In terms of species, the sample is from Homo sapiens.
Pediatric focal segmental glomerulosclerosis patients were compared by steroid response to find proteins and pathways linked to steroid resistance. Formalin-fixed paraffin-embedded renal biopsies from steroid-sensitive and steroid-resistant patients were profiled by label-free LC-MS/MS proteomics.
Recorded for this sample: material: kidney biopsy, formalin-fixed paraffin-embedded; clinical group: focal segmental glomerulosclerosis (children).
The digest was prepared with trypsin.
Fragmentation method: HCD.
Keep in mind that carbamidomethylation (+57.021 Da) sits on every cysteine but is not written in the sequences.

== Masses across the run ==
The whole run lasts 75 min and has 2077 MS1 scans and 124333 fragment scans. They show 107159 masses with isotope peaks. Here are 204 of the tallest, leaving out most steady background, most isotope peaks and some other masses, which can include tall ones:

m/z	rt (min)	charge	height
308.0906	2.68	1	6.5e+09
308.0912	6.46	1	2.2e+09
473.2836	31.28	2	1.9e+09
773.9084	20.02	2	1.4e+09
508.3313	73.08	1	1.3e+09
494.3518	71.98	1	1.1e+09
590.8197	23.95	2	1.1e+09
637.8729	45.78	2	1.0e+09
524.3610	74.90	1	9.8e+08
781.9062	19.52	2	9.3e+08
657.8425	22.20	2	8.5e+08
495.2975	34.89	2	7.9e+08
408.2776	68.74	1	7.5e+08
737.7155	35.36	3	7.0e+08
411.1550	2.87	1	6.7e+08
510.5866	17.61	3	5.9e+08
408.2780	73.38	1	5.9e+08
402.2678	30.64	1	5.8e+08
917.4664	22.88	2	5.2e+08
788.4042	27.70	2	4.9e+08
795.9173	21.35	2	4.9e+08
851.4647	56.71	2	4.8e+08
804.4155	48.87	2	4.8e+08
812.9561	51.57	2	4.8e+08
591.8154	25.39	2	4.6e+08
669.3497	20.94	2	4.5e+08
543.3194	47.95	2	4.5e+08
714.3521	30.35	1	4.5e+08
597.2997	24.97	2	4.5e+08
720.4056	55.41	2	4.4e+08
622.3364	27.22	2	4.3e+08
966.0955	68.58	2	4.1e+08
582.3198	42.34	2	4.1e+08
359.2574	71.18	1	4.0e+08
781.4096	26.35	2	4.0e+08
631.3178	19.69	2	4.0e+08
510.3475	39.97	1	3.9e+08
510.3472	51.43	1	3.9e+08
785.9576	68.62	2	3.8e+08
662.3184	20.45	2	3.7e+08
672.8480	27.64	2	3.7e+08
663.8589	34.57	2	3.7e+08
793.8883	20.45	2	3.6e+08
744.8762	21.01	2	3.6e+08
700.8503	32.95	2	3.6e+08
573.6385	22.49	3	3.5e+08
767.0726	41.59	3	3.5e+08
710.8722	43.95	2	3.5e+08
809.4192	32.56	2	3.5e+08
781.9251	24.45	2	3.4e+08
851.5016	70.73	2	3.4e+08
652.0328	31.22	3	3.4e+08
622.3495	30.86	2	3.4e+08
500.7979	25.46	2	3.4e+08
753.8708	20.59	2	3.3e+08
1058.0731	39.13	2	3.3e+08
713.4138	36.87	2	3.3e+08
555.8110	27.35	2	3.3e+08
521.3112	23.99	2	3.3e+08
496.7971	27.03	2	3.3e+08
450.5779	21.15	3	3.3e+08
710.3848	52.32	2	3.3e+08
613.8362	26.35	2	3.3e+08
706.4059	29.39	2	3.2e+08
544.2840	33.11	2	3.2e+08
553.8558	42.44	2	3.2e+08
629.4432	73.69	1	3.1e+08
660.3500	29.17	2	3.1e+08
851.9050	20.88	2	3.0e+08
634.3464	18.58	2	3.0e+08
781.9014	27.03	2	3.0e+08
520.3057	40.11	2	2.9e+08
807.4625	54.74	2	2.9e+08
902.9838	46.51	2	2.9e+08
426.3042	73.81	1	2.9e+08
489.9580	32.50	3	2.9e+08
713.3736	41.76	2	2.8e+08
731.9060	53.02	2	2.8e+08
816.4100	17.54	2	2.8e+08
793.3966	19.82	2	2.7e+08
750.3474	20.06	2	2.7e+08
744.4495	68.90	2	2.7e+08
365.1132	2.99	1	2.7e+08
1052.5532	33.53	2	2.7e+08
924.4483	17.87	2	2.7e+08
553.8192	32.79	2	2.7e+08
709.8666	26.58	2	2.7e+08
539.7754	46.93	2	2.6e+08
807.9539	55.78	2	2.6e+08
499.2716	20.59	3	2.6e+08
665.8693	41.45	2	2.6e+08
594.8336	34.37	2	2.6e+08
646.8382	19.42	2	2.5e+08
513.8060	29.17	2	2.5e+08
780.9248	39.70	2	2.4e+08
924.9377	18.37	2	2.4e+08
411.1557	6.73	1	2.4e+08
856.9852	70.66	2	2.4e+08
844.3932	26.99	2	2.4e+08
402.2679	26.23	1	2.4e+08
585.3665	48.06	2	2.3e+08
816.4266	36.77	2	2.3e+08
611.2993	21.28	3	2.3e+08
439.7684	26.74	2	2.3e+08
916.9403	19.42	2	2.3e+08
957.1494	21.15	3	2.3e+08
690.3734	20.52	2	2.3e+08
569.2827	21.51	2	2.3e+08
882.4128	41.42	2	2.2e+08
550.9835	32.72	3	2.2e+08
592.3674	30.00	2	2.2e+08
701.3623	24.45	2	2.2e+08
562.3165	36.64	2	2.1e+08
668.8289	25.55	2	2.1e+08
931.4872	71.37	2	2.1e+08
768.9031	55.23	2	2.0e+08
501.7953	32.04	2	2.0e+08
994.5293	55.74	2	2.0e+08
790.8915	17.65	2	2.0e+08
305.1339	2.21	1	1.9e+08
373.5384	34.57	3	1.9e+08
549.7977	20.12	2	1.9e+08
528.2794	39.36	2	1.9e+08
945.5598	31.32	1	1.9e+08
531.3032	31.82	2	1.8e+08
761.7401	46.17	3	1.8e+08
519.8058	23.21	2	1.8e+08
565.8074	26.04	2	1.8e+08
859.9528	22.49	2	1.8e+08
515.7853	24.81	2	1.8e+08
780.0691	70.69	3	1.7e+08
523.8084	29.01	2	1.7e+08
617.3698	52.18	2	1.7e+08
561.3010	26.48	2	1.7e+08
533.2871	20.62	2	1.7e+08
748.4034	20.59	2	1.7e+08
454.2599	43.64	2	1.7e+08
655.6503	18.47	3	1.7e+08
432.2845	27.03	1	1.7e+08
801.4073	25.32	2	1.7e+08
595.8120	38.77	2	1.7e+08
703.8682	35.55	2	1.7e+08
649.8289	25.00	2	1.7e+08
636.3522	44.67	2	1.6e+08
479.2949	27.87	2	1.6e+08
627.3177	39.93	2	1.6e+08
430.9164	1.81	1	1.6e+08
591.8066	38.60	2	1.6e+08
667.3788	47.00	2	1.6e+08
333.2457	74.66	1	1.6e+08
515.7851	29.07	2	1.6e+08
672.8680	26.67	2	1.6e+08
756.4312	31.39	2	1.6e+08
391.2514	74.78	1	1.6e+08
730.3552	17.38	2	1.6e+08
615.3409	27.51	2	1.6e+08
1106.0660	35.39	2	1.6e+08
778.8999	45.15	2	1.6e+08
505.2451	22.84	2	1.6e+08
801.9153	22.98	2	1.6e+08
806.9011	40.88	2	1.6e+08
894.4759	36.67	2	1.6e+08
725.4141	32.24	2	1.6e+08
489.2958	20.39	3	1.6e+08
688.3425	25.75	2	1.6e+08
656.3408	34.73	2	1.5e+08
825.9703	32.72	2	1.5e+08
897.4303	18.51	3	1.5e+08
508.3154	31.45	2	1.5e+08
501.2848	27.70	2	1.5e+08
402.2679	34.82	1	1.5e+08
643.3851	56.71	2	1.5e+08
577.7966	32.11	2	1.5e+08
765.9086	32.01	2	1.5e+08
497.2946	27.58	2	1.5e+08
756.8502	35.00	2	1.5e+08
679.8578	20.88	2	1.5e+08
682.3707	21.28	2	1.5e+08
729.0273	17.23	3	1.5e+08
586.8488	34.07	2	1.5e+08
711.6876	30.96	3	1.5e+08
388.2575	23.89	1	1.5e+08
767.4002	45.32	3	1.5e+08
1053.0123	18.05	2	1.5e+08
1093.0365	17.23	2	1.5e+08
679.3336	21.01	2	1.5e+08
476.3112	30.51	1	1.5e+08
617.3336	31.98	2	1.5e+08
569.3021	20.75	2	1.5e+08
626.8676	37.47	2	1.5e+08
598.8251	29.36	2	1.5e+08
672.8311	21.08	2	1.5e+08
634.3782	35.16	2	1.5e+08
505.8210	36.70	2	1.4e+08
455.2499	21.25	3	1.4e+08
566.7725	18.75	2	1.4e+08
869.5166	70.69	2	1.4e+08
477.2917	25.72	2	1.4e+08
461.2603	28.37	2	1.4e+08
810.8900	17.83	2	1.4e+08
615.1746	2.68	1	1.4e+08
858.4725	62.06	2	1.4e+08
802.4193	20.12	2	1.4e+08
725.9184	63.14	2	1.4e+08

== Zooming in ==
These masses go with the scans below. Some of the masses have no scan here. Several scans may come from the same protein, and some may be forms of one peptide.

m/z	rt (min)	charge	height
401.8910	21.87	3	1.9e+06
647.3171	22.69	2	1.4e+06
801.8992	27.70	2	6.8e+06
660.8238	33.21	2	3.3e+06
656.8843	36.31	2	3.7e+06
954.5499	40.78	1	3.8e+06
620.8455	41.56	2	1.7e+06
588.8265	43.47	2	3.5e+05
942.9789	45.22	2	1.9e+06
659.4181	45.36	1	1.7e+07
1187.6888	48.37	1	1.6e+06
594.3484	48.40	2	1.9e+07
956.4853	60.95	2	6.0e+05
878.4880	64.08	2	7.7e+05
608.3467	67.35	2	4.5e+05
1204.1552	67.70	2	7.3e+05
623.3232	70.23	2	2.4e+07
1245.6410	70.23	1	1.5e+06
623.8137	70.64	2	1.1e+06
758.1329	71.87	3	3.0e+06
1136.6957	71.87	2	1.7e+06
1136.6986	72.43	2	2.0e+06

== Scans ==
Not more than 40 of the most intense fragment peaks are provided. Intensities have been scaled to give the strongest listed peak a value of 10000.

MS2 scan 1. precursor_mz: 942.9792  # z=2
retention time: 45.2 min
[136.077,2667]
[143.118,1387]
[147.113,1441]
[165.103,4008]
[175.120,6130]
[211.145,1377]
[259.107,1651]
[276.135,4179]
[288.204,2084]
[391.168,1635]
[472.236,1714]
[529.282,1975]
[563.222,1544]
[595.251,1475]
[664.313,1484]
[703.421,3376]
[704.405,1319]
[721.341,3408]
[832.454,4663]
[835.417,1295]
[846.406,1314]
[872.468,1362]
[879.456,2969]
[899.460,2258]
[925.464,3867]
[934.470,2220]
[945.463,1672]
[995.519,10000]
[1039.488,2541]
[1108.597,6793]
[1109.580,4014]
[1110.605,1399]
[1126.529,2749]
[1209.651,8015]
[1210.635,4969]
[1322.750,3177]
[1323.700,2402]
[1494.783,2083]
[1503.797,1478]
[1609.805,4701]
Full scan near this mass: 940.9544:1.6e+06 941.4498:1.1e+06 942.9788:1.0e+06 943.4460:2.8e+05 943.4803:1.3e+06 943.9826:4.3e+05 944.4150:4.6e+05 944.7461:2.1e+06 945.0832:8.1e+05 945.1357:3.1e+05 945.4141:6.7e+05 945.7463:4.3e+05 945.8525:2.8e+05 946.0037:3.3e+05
Interpretation: FQDGDLTLYQ(+0.98)SNTILR
ID confidence: fair
Alternatives: FQDGDLTLYQSN(+0.98)TILR, speculative
The doubt is over which residue is modified.
From: Glutathione S-transferase P (GSTP1, P09211)
Matched peaks under the best match: y1+ = 175.120 | y2+ = 288.204 | y6+ = 703.421 | y7+ = 832.454 | y8+ = 995.519 | y9+ = 1108.597 | y10+ = 1209.651 | y11+ = 1322.750 | y13+ = 1494.783 | y14+ = 1609.805 | b2+ = 276.135 | b3+ = 391.168 | b2-NH3+ = 259.107 | parent-NH3++ = 934.470 | imm Y = 136.077

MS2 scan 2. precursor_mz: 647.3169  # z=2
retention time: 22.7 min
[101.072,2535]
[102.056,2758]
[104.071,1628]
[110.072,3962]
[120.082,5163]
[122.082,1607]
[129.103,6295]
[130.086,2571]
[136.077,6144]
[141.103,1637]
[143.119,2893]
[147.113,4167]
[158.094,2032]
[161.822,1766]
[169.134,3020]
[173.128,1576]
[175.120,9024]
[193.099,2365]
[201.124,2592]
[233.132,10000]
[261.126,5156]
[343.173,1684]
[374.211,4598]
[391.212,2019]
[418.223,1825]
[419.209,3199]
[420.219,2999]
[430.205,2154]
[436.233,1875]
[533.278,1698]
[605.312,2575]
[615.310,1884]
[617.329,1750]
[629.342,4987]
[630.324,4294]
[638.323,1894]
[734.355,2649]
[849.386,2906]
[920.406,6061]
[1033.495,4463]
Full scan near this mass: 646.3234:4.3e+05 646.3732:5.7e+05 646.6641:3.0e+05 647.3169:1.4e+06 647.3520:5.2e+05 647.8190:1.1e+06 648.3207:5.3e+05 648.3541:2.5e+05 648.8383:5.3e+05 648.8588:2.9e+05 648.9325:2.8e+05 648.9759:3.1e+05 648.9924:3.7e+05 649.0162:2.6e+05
Interpretation: M(+15.99)LLADQ(+0.98)GQSWK
ID confidence: good
Alternatives: M(+15.99)LLADQGQ(+0.98)SWK, speculative
The doubt is over which residue is modified.
From: Glutathione S-transferase P (GSTP1, P09211)
Matched peaks under the best match: y1+ = 147.113 | y3+ = 420.219 | y5+ = 605.312 | y6+ = 734.355 | y7+ = 849.386 | y8+ = 920.406 | y9+ = 1033.495 | b2+ = 261.126 | b3+ = 374.211 | y1-H2O+ = 129.103 | y1-NH3+ = 130.086 | a2+ = 233.132 | parent-CH4SO++ = 615.310 | imm Q = 101.072

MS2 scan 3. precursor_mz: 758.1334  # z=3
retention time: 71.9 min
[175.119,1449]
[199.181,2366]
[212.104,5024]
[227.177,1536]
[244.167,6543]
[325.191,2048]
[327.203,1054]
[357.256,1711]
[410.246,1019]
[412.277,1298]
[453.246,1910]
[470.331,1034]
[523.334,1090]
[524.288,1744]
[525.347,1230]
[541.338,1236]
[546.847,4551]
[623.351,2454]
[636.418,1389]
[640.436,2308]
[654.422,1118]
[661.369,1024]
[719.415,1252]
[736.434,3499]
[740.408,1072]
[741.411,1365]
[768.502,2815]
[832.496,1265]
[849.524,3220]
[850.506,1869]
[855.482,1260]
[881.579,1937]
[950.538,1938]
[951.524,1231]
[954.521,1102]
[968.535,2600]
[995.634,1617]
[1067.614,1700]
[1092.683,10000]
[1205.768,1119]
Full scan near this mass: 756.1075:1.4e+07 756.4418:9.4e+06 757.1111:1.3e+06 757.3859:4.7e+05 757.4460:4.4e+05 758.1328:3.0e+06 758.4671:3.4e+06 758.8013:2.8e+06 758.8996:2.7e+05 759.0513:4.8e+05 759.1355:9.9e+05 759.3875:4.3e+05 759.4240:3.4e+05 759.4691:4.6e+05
Interpretation: LLGGVTIAQ(+0.98)GGVLPNIQAVLLPK
ID confidence: good
From: Histone H2AX (H2AX, P16104) (or a close relative)
Matched peaks: y2+ = 244.167 | y3+ = 357.256 | y4+ = 470.331 | y6+ = 640.436 | y7+ = 768.502 | y8+ = 881.579 | y9+ = 995.634 | y10+ = 1092.683 | y10++ = 546.847 | y11+ = 1205.768 | b2+ = 227.177 | b6+ = 541.338 | b7+ = 654.422 | b12+ = 1067.614 | b7-H2O+ = 636.418 | b11-H2O+ = 950.538 | b11-NH3+ = 951.524 | a2+ = 199.181 | internal PN = 212.104 | internal LPN = 325.191 | internal LGGV = 327.203 | internal PNIQ = 453.246 | internal PNIQA = 524.288 | internal PNIQAV = 623.351

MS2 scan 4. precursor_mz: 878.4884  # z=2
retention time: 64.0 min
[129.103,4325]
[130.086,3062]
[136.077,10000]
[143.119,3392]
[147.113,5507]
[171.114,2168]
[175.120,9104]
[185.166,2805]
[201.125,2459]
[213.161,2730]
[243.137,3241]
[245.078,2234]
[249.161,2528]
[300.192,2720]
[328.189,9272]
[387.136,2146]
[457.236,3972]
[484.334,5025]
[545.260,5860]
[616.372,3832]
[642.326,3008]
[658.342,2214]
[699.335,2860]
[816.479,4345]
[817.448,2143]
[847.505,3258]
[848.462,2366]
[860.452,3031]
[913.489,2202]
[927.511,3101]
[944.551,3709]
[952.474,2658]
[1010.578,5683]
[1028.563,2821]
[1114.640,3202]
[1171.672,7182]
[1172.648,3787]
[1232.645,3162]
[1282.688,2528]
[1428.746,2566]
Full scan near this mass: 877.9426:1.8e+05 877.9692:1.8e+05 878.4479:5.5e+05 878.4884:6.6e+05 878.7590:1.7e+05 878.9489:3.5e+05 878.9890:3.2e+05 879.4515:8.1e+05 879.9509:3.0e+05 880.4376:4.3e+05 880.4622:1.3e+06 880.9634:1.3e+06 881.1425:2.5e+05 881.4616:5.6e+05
Interpretation: (+27.99)-SVIEQGGIQTVDQLIK
ID confidence: good
From: Programmed cell death 6-interacting protein (PDCD6IP, Q8WUM4)
Matched peaks: y1+ = 147.113 | y5+ = 616.372 | y7+ = 816.479 | y8+ = 944.551 | y10+ = 1114.640 | y11+ = 1171.672 | y13+ = 1428.746 | b3+ = 328.189 | b4+ = 457.236 | b7+ = 699.335 | y1-H2O+ = 129.103 | y1-NH3+ = 130.086 | y8-NH3+ = 927.511 | y12-NH3+ = 1282.688 | a3+ = 300.192

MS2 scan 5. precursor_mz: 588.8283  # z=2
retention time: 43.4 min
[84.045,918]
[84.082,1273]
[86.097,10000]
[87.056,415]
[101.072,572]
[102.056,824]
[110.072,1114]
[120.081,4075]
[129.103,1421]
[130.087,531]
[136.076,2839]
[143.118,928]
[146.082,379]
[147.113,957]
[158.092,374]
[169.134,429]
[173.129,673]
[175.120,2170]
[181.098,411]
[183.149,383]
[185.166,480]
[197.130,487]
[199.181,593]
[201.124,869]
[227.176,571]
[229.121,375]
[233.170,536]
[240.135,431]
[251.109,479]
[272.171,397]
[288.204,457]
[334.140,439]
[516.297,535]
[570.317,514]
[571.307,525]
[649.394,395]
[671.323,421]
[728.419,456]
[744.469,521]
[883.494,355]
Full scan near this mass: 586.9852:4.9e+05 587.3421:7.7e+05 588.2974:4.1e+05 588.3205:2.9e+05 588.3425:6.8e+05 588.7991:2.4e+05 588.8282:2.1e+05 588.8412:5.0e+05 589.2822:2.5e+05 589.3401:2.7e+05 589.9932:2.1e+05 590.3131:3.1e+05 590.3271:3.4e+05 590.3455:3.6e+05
Interpretation: SIFTPTNQIR
ID confidence: good
From: Ribosome maturation protein SBDS (SBDS, Q9Y3A5)
Matched peaks: y1+ = 175.120 | y2+ = 288.204 | y6+ = 728.419 | b2+ = 201.124 | y1-NH3+ = 158.092 | a2+ = 173.129 | imm Q-NH3 = 84.045 | imm L/I = 86.097 | imm N = 87.056 | imm Q = 101.072 | imm F = 120.081

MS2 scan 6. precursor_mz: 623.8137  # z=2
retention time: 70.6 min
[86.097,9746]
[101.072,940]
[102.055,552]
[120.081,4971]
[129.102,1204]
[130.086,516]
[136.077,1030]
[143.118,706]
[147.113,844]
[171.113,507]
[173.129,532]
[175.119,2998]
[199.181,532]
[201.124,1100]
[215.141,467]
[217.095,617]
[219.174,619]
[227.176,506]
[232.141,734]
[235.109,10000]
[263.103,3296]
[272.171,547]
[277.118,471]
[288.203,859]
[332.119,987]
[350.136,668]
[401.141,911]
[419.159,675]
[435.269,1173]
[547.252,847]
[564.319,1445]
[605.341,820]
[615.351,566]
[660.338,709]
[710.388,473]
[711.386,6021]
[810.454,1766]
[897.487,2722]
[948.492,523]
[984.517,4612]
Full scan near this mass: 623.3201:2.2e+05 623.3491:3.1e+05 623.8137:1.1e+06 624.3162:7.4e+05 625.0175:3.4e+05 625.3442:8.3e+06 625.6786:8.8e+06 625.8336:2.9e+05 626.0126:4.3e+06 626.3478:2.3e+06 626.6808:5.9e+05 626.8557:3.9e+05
Interpretation: DFSSVFQ(+0.98)FLR
ID confidence: firm
From: 3-hydroxyisobutyrate dehydrogenase, mitochondrial (HIBADH, P31937)
Matched peaks: y1+ = 175.119 | y2+ = 288.203 | y3+ = 435.269 | y4+ = 564.319 | y5+ = 711.386 | y6+ = 810.454 | y7+ = 897.487 | y8+ = 984.517 | b2+ = 263.103 | b3+ = 350.136 | b4-H2O+ = 419.159 | a2+ = 235.109 | internal FQ(+0.98) = 277.118 | imm L/I = 86.097 | imm F = 120.081

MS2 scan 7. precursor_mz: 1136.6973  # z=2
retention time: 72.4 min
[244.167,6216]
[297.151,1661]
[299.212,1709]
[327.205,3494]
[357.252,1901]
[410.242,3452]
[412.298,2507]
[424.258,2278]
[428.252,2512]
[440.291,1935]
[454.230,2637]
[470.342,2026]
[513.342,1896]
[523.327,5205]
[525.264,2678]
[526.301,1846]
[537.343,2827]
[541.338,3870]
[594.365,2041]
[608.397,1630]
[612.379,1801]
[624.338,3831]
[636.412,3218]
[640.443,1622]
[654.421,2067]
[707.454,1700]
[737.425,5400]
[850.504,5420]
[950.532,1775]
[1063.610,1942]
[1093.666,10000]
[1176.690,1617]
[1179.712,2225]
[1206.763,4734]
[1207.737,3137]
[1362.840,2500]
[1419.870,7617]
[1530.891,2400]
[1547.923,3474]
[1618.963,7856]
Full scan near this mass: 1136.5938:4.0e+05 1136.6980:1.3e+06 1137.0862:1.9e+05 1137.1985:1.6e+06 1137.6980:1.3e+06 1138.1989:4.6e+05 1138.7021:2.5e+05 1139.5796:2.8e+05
The same neutral mass as scan 3, at another charge. A modification may sit on another residue here, which would move the fragments between the two sites. Recurring here: scan 3's b6+, b7+, y2+, y3+, y4+ and y6+.
Interpretation: LLGGVTIAQGGVLPNIQ(+0.98)AVLLPK
ID confidence: tentative
Alternatives: LLGGVTIAQGGVLPN(+0.98)IQAVLLPK, tentative
The doubt is over which residue is modified.
From: Histone H2AX (H2AX, P16104) (or a close relative)
Matched peaks under the best match: y2+ = 244.167 | y3+ = 357.252 | y4+ = 470.342 | y6+ = 640.443 | y10+ = 1093.666 | y11+ = 1206.763 | y13+ = 1362.840 | y14+ = 1419.870 | y15+ = 1547.923 | y16+ = 1618.963 | b5+ = 440.291 | b6+ = 541.338 | b7+ = 654.421 | b13+ = 1179.712 | y15-NH3+ = 1530.891 | b6-H2O+ = 523.327 | b7-H2O+ = 636.412 | b8-H2O+ = 707.454 | b11-NH3+ = 950.532 | a5+ = 412.298 | a6+ = 513.342 | internal LGGV = 327.205 | internal VLPN = 424.258 | internal PNIQ(+0.98) = 454.230 | internal PNIQ(+0.98)AV = 624.338

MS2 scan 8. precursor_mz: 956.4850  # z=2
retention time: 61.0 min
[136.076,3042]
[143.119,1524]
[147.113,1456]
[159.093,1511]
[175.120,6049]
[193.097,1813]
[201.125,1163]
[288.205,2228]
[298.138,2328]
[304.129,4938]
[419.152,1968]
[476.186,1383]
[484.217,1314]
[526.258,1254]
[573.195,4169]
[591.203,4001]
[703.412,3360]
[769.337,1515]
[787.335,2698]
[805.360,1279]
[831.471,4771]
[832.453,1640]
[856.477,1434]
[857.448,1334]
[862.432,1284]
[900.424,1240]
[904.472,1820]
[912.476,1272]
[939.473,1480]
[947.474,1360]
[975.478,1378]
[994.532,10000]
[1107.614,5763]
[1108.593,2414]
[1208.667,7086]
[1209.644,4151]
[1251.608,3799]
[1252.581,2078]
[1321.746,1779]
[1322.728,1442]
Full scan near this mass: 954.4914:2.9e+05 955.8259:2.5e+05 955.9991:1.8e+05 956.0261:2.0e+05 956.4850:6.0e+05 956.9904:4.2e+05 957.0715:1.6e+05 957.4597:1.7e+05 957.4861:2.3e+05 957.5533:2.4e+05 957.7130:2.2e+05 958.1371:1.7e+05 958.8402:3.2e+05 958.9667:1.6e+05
Interpretation: (+27.99)-FQDGDLTLYQSNTILR
ID confidence: good
From: Glutathione S-transferase P (GSTP1, P09211)
Matched peaks: y1+ = 175.120 | y2+ = 288.205 | y6+ = 703.412 | y7+ = 831.471 | y8+ = 994.532 | y9+ = 1107.614 | y10+ = 1208.667 | y11+ = 1321.746 | b2+ = 304.129 | b3+ = 419.152 | b4+ = 476.186 | b5+ = 591.203 | b5-H2O+ = 573.195 | b7-H2O+ = 787.335 | b8-H2O+ = 900.424 | parent-H2O++ = 947.474 | imm Y = 136.076

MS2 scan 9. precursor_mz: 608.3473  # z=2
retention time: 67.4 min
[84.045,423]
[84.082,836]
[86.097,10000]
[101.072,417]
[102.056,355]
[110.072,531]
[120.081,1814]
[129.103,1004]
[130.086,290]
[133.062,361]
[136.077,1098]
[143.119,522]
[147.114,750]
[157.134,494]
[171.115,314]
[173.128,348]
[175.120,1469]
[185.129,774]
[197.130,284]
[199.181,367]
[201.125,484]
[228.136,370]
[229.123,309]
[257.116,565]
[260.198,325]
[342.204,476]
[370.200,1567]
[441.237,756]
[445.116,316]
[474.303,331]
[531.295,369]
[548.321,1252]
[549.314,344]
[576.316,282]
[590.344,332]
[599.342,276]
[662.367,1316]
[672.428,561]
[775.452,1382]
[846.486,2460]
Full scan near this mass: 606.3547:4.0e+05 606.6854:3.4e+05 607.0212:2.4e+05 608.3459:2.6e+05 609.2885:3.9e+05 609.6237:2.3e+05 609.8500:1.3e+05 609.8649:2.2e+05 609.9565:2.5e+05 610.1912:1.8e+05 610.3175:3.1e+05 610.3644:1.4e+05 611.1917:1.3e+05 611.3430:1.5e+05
Interpretation: (+27.99)-DIIALNPLYR
ID confidence: good
From: Lon protease homolog, mitochondrial (LONP1, P36776)
Matched peaks: y1+ = 175.120 | y4+ = 548.321 | y5+ = 662.367 | y6+ = 775.452 | y7+ = 846.486 | b2+ = 257.116 | b3+ = 370.200 | b4+ = 441.237 | y4-NH3+ = 531.295 | a3+ = 342.204 | parent-H2O++ = 599.342 | internal IA-CO = 157.134 | internal IA = 185.129 | internal LN = 228.136 | imm L/I = 86.097 | imm Y = 136.077

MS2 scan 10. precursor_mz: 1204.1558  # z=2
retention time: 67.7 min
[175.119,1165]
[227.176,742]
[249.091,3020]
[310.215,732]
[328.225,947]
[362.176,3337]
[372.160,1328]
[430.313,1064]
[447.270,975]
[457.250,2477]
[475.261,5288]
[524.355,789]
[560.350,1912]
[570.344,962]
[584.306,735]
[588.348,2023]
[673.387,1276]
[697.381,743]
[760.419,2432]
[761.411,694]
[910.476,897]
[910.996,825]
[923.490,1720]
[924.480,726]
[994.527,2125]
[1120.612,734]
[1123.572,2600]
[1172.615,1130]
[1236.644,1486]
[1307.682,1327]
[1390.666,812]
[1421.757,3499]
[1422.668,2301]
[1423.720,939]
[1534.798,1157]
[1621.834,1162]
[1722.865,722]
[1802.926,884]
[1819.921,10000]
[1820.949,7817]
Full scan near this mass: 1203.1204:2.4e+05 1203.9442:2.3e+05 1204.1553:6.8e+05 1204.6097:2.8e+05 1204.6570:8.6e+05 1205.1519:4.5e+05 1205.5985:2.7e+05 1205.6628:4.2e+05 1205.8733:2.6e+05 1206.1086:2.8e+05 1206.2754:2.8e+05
Interpretation: IITM(+15.99)LPTSINAIEAYSGAN(+0.98)GILK
ID confidence: good
From: 3-hydroxyisobutyrate dehydrogenase, mitochondrial (HIBADH, P31937)
Matched peaks: y7+ = 673.387 | y8+ = 760.419 | y9+ = 923.490 | y10+ = 994.527 | y11+ = 1123.572 | y12+ = 1236.644 | y13+ = 1307.682 | y15+ = 1534.798 | y16+ = 1621.834 | y17+ = 1722.865 | y18+ = 1819.921 | y18++ = 910.476 | b2+ = 227.176 | b3+ = 328.225 | b4+ = 475.261 | b5+ = 588.348 | y18-NH3+ = 1802.926 | b3-H2O+ = 310.215 | b4-H2O+ = 457.250 | a5+ = 560.350 | internal TM(+15.99) = 249.091 | internal ITM(+15.99) = 362.176 | internal PTSINA = 584.306

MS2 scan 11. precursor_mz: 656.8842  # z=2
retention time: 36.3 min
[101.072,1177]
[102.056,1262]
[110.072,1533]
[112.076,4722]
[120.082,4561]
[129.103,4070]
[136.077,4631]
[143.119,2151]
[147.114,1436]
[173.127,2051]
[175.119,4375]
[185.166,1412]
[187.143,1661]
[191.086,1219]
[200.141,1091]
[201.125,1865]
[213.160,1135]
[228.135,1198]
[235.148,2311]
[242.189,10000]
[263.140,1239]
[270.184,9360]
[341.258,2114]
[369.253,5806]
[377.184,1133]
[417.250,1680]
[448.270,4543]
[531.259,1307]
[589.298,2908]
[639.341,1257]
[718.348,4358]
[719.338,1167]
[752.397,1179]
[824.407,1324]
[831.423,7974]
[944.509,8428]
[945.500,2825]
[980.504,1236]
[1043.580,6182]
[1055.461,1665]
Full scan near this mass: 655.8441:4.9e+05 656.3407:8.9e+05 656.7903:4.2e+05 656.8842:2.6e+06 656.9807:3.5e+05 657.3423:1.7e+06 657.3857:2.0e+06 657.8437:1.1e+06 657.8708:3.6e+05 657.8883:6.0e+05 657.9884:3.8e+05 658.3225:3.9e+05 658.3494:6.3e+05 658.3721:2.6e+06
Interpretation: K(+27.99)LVIIEGDLER
ID confidence: fair
From: Isoform 2 of Tropomyosin alpha-3 chain (TPM3, P06753-2) (or a close relative), if the peptide is right
Matched peaks: y1+ = 175.119 | y3+ = 417.250 | y5+ = 589.298 | y6+ = 718.348 | y7+ = 831.423 | y8+ = 944.509 | y9+ = 1043.580 | b2+ = 270.184 | b3+ = 369.253 | a1+ = 129.103 | a2+ = 242.189 | a3+ = 341.258 | internal LV-CO = 185.166 | internal LV = 213.160 | imm E = 102.056

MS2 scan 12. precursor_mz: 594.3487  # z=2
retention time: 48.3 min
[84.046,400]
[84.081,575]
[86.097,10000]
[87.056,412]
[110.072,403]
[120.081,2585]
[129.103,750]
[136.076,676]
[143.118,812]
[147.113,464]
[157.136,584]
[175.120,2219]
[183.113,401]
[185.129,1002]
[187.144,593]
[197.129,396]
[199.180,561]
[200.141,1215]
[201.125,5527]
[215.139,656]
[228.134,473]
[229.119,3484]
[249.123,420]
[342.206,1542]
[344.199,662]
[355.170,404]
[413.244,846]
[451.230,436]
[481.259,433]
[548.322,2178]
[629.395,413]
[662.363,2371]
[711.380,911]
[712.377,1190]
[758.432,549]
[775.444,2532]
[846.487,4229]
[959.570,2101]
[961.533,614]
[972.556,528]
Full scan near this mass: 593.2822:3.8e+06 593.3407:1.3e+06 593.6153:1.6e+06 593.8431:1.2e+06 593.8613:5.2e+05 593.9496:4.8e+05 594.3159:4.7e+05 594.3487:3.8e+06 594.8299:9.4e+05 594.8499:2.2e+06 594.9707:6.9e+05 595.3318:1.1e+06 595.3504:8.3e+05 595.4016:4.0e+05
Relative to scan 9, this peptide measures about 28.00 Da lighter. The peaks in common include scan 9's y1+, y4+, y5+, y6+ and y7+. Shifted by that mass: scan 9's b2+ to 229.119, b3+ to 342.206, b4+ to 413.244.
Interpretation: DIIALNPLYR
ID confidence: firm
From: Lon protease homolog, mitochondrial (LONP1, P36776)
Matched peaks: y1+ = 175.120 | y4+ = 548.322 | y5+ = 662.363 | y6+ = 775.444 | y7+ = 846.487 | y8+ = 959.570 | b2+ = 229.119 | b3+ = 342.206 | b4+ = 413.244 | y6-NH3+ = 758.432 | a2+ = 201.125 | internal IA = 185.129 | internal LN-CO = 200.141 | internal LN = 228.134 | imm L/I = 86.097 | imm N = 87.056 | imm Y = 136.076

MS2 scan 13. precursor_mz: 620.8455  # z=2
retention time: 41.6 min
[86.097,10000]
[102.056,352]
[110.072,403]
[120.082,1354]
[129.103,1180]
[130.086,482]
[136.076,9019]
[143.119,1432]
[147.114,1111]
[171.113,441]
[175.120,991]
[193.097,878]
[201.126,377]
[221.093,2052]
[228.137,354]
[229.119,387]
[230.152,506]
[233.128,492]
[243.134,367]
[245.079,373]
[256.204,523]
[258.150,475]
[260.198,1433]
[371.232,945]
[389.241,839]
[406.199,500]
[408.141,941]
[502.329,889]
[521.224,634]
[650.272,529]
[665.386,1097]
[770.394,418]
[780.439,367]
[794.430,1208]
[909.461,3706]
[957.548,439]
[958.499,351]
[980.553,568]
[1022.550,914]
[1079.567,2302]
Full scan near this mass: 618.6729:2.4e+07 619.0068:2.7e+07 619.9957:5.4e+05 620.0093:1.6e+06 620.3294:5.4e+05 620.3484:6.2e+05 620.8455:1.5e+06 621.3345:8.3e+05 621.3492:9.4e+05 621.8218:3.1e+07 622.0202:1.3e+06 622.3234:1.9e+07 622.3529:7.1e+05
Interpretation: PYTVVYFPVR
ID confidence: speculative
From: Glutathione S-transferase P (GSTP1, P09211), if the peptide is right
Matched peaks: y1+ = 175.120 | y6+ = 780.439 | y8+ = 980.553 | a2+ = 233.128 | imm F = 120.082 | imm Y = 136.076

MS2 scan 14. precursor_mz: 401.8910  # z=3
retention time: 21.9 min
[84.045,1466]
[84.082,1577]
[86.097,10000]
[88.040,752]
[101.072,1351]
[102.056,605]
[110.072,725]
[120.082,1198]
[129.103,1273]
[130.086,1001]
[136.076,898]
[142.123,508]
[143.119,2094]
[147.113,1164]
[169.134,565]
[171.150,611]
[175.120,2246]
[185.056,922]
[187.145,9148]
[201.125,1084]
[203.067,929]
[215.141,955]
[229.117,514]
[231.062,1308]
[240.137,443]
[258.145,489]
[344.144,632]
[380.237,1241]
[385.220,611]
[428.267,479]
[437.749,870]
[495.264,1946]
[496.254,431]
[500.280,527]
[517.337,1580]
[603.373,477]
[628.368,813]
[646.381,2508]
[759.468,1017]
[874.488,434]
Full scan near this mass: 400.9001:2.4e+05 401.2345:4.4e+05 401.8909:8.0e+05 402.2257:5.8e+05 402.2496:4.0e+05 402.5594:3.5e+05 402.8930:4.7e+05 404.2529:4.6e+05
Interpretation: none found

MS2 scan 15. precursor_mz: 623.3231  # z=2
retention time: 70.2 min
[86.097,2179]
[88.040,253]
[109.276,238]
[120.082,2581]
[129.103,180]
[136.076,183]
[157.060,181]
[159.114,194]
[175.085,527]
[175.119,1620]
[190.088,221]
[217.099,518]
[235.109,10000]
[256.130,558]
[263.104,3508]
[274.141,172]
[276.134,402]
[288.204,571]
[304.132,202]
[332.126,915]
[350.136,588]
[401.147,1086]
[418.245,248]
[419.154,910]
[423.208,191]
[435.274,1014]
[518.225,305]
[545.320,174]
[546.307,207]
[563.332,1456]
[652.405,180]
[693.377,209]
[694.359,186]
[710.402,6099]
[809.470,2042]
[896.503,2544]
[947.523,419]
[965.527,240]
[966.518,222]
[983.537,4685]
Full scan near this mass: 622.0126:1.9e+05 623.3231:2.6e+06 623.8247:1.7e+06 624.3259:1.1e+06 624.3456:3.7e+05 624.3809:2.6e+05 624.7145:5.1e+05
Against scan 6, the neutral mass is about 0.98 Da lighter. The peaks in common include scan 6's b2+, b3+, y1+, y2+ and y3+. Moved by the same mass: scan 6's y4+ to 563.332, y5+ to 710.402, y6+ to 809.470, y7+ to 896.503, y8+ to 983.537.
Interpretation: DFSSVFQFLR
ID confidence: firm
From: 3-hydroxyisobutyrate dehydrogenase, mitochondrial (HIBADH, P31937)
Matched peaks: y1+ = 175.119 | y2+ = 288.204 | y3+ = 435.274 | y4+ = 563.332 | y5+ = 710.402 | y6+ = 809.470 | y7+ = 896.503 | y8+ = 983.537 | b2+ = 263.104 | b3+ = 350.136 | y3-NH3+ = 418.245 | y4-H2O+ = 545.320 | y4-NH3+ = 546.307 | y5-NH3+ = 693.377 | y8-H2O+ = 965.527 | b3-H2O+ = 332.126 | b4-H2O+ = 419.154 | b5-H2O+ = 518.225 | a1+ = 88.040 | a2+ = 235.109 | internal SSV-H2O = 256.130 | internal SSV = 274.141 | internal FQ = 276.134 | internal FQF = 423.208 | imm L/I = 86.097 | imm F = 120.082

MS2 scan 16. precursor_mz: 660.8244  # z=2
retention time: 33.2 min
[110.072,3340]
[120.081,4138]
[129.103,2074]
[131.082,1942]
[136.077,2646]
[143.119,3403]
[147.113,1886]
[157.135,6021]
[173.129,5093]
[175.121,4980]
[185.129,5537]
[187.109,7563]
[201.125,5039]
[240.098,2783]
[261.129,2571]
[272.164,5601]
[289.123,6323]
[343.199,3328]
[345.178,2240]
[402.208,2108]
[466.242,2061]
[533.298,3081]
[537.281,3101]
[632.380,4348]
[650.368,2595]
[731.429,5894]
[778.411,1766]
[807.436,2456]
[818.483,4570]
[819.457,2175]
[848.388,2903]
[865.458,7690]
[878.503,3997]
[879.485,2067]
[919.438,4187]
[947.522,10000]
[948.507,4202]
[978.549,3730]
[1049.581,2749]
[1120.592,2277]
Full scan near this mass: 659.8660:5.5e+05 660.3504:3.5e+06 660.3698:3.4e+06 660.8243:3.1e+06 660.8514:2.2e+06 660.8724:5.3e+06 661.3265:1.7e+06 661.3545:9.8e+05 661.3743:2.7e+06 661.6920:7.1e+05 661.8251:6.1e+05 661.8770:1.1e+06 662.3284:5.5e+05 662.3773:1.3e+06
Interpretation: (+27.99)-M(+15.99)LLADQGQSWK
ID confidence: speculative
From: Glutathione S-transferase P (GSTP1, P09211), if the peptide is right
Matched peaks: y1+ = 147.113 | y7+ = 848.388 | y8+ = 919.438 | b2+ = 289.123 | b3+ = 402.208 | y1-H2O+ = 129.103 | a2+ = 261.129

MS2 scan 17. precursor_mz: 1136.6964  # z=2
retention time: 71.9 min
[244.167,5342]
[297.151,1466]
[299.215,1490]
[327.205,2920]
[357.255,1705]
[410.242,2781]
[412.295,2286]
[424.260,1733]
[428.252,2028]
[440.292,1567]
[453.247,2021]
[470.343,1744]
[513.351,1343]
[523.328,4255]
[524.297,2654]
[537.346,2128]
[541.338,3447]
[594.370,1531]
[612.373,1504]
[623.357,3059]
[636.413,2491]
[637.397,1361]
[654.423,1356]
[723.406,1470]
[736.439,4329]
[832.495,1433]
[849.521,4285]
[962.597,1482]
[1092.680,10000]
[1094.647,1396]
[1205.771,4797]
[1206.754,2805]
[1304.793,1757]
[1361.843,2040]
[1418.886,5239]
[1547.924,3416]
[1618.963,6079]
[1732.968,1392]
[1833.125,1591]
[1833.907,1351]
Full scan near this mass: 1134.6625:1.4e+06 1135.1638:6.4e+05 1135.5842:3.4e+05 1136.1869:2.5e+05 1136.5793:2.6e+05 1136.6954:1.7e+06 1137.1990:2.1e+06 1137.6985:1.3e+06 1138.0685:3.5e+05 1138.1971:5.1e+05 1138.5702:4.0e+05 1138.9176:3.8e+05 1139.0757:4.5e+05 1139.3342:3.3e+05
Same neutral mass as scan 3, at another charge and at about the same time. The peaks in common include scan 3's b6+, b7+, y2+, y3+, y10+ and y11+.
Interpretation: LLGGVTIAQ(+0.98)GGVLPNIQAVLLPK
ID confidence: good
From: Histone H2AX (H2AX, P16104) (or a close relative)
Matched peaks: y2+ = 244.167 | y3+ = 357.255 | y10+ = 1092.680 | y11+ = 1205.771 | y14+ = 1418.886 | y15+ = 1547.924 | y16+ = 1618.963 | b5+ = 440.292 | b6+ = 541.338 | b7+ = 654.423 | b6-H2O+ = 523.328 | b7-H2O+ = 636.413 | a5+ = 412.295 | internal LGGV = 327.205 | internal VLPN = 424.260 | internal PNIQ = 453.247 | internal PNIQAV = 623.357

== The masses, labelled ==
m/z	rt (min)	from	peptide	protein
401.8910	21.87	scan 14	unlabelled	-
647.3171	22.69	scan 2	M(+15.99)LLADQ(+0.98)GQSWK (site uncertain)	GSTP1
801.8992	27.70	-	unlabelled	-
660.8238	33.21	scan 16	(+27.99)-M(+15.99)LLADQGQSWK (only a guess)	GSTP1, if the peptide is right
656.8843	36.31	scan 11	K(+27.99)LVIIEGDLER (uncertain)	TPM3 (or a close relative), if the peptide is right
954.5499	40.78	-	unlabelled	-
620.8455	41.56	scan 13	PYTVVYFPVR (only a guess)	GSTP1, if the peptide is right
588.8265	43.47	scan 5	SIFTPTNQIR	SBDS
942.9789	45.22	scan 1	FQDGDLTLYQ(+0.98)SNTILR (site uncertain)	GSTP1
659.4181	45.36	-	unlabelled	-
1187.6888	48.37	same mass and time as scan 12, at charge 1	DIIALNPLYR	LONP1
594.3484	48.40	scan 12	DIIALNPLYR	LONP1
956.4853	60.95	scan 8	(+27.99)-FQDGDLTLYQSNTILR	GSTP1
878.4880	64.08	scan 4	(+27.99)-SVIEQGGIQTVDQLIK	PDCD6IP
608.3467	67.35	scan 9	(+27.99)-DIIALNPLYR	LONP1
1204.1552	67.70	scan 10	IITM(+15.99)LPTSINAIEAYSGAN(+0.98)GILK	HIBADH
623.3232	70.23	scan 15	DFSSVFQFLR	HIBADH
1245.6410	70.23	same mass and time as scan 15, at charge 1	DFSSVFQFLR	HIBADH
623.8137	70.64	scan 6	DFSSVFQ(+0.98)FLR	HIBADH
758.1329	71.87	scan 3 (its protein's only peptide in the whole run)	LLGGVTIAQ(+0.98)GGVLPNIQAVLLPK	H2AX (or a close relative) (rests on one peptide)
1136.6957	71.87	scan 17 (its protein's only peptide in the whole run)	LLGGVTIAQ(+0.98)GGVLPNIQAVLLPK	H2AX (or a close relative) (rests on one peptide)
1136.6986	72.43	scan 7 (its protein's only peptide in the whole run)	LLGGVTIAQGGVLPNIQ(+0.98)AVLLPK (site uncertain)	H2AX (or a close relative) (rests on one peptide)

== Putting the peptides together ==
- Scans 1, 2 and 8: 2 peptides of Glutathione S-transferase P (GSTP1, P09211). These scans cover residues 20-30 and 56-71 of its 210 residues. Scans 13 and 16 may belong here too.
- Scans 6, 10 and 15: 2 peptides of 3-hydroxyisobutyrate dehydrogenase, mitochondrial (HIBADH, P31937). These scans cover residues 99-121 and 322-331 of its 336 residues.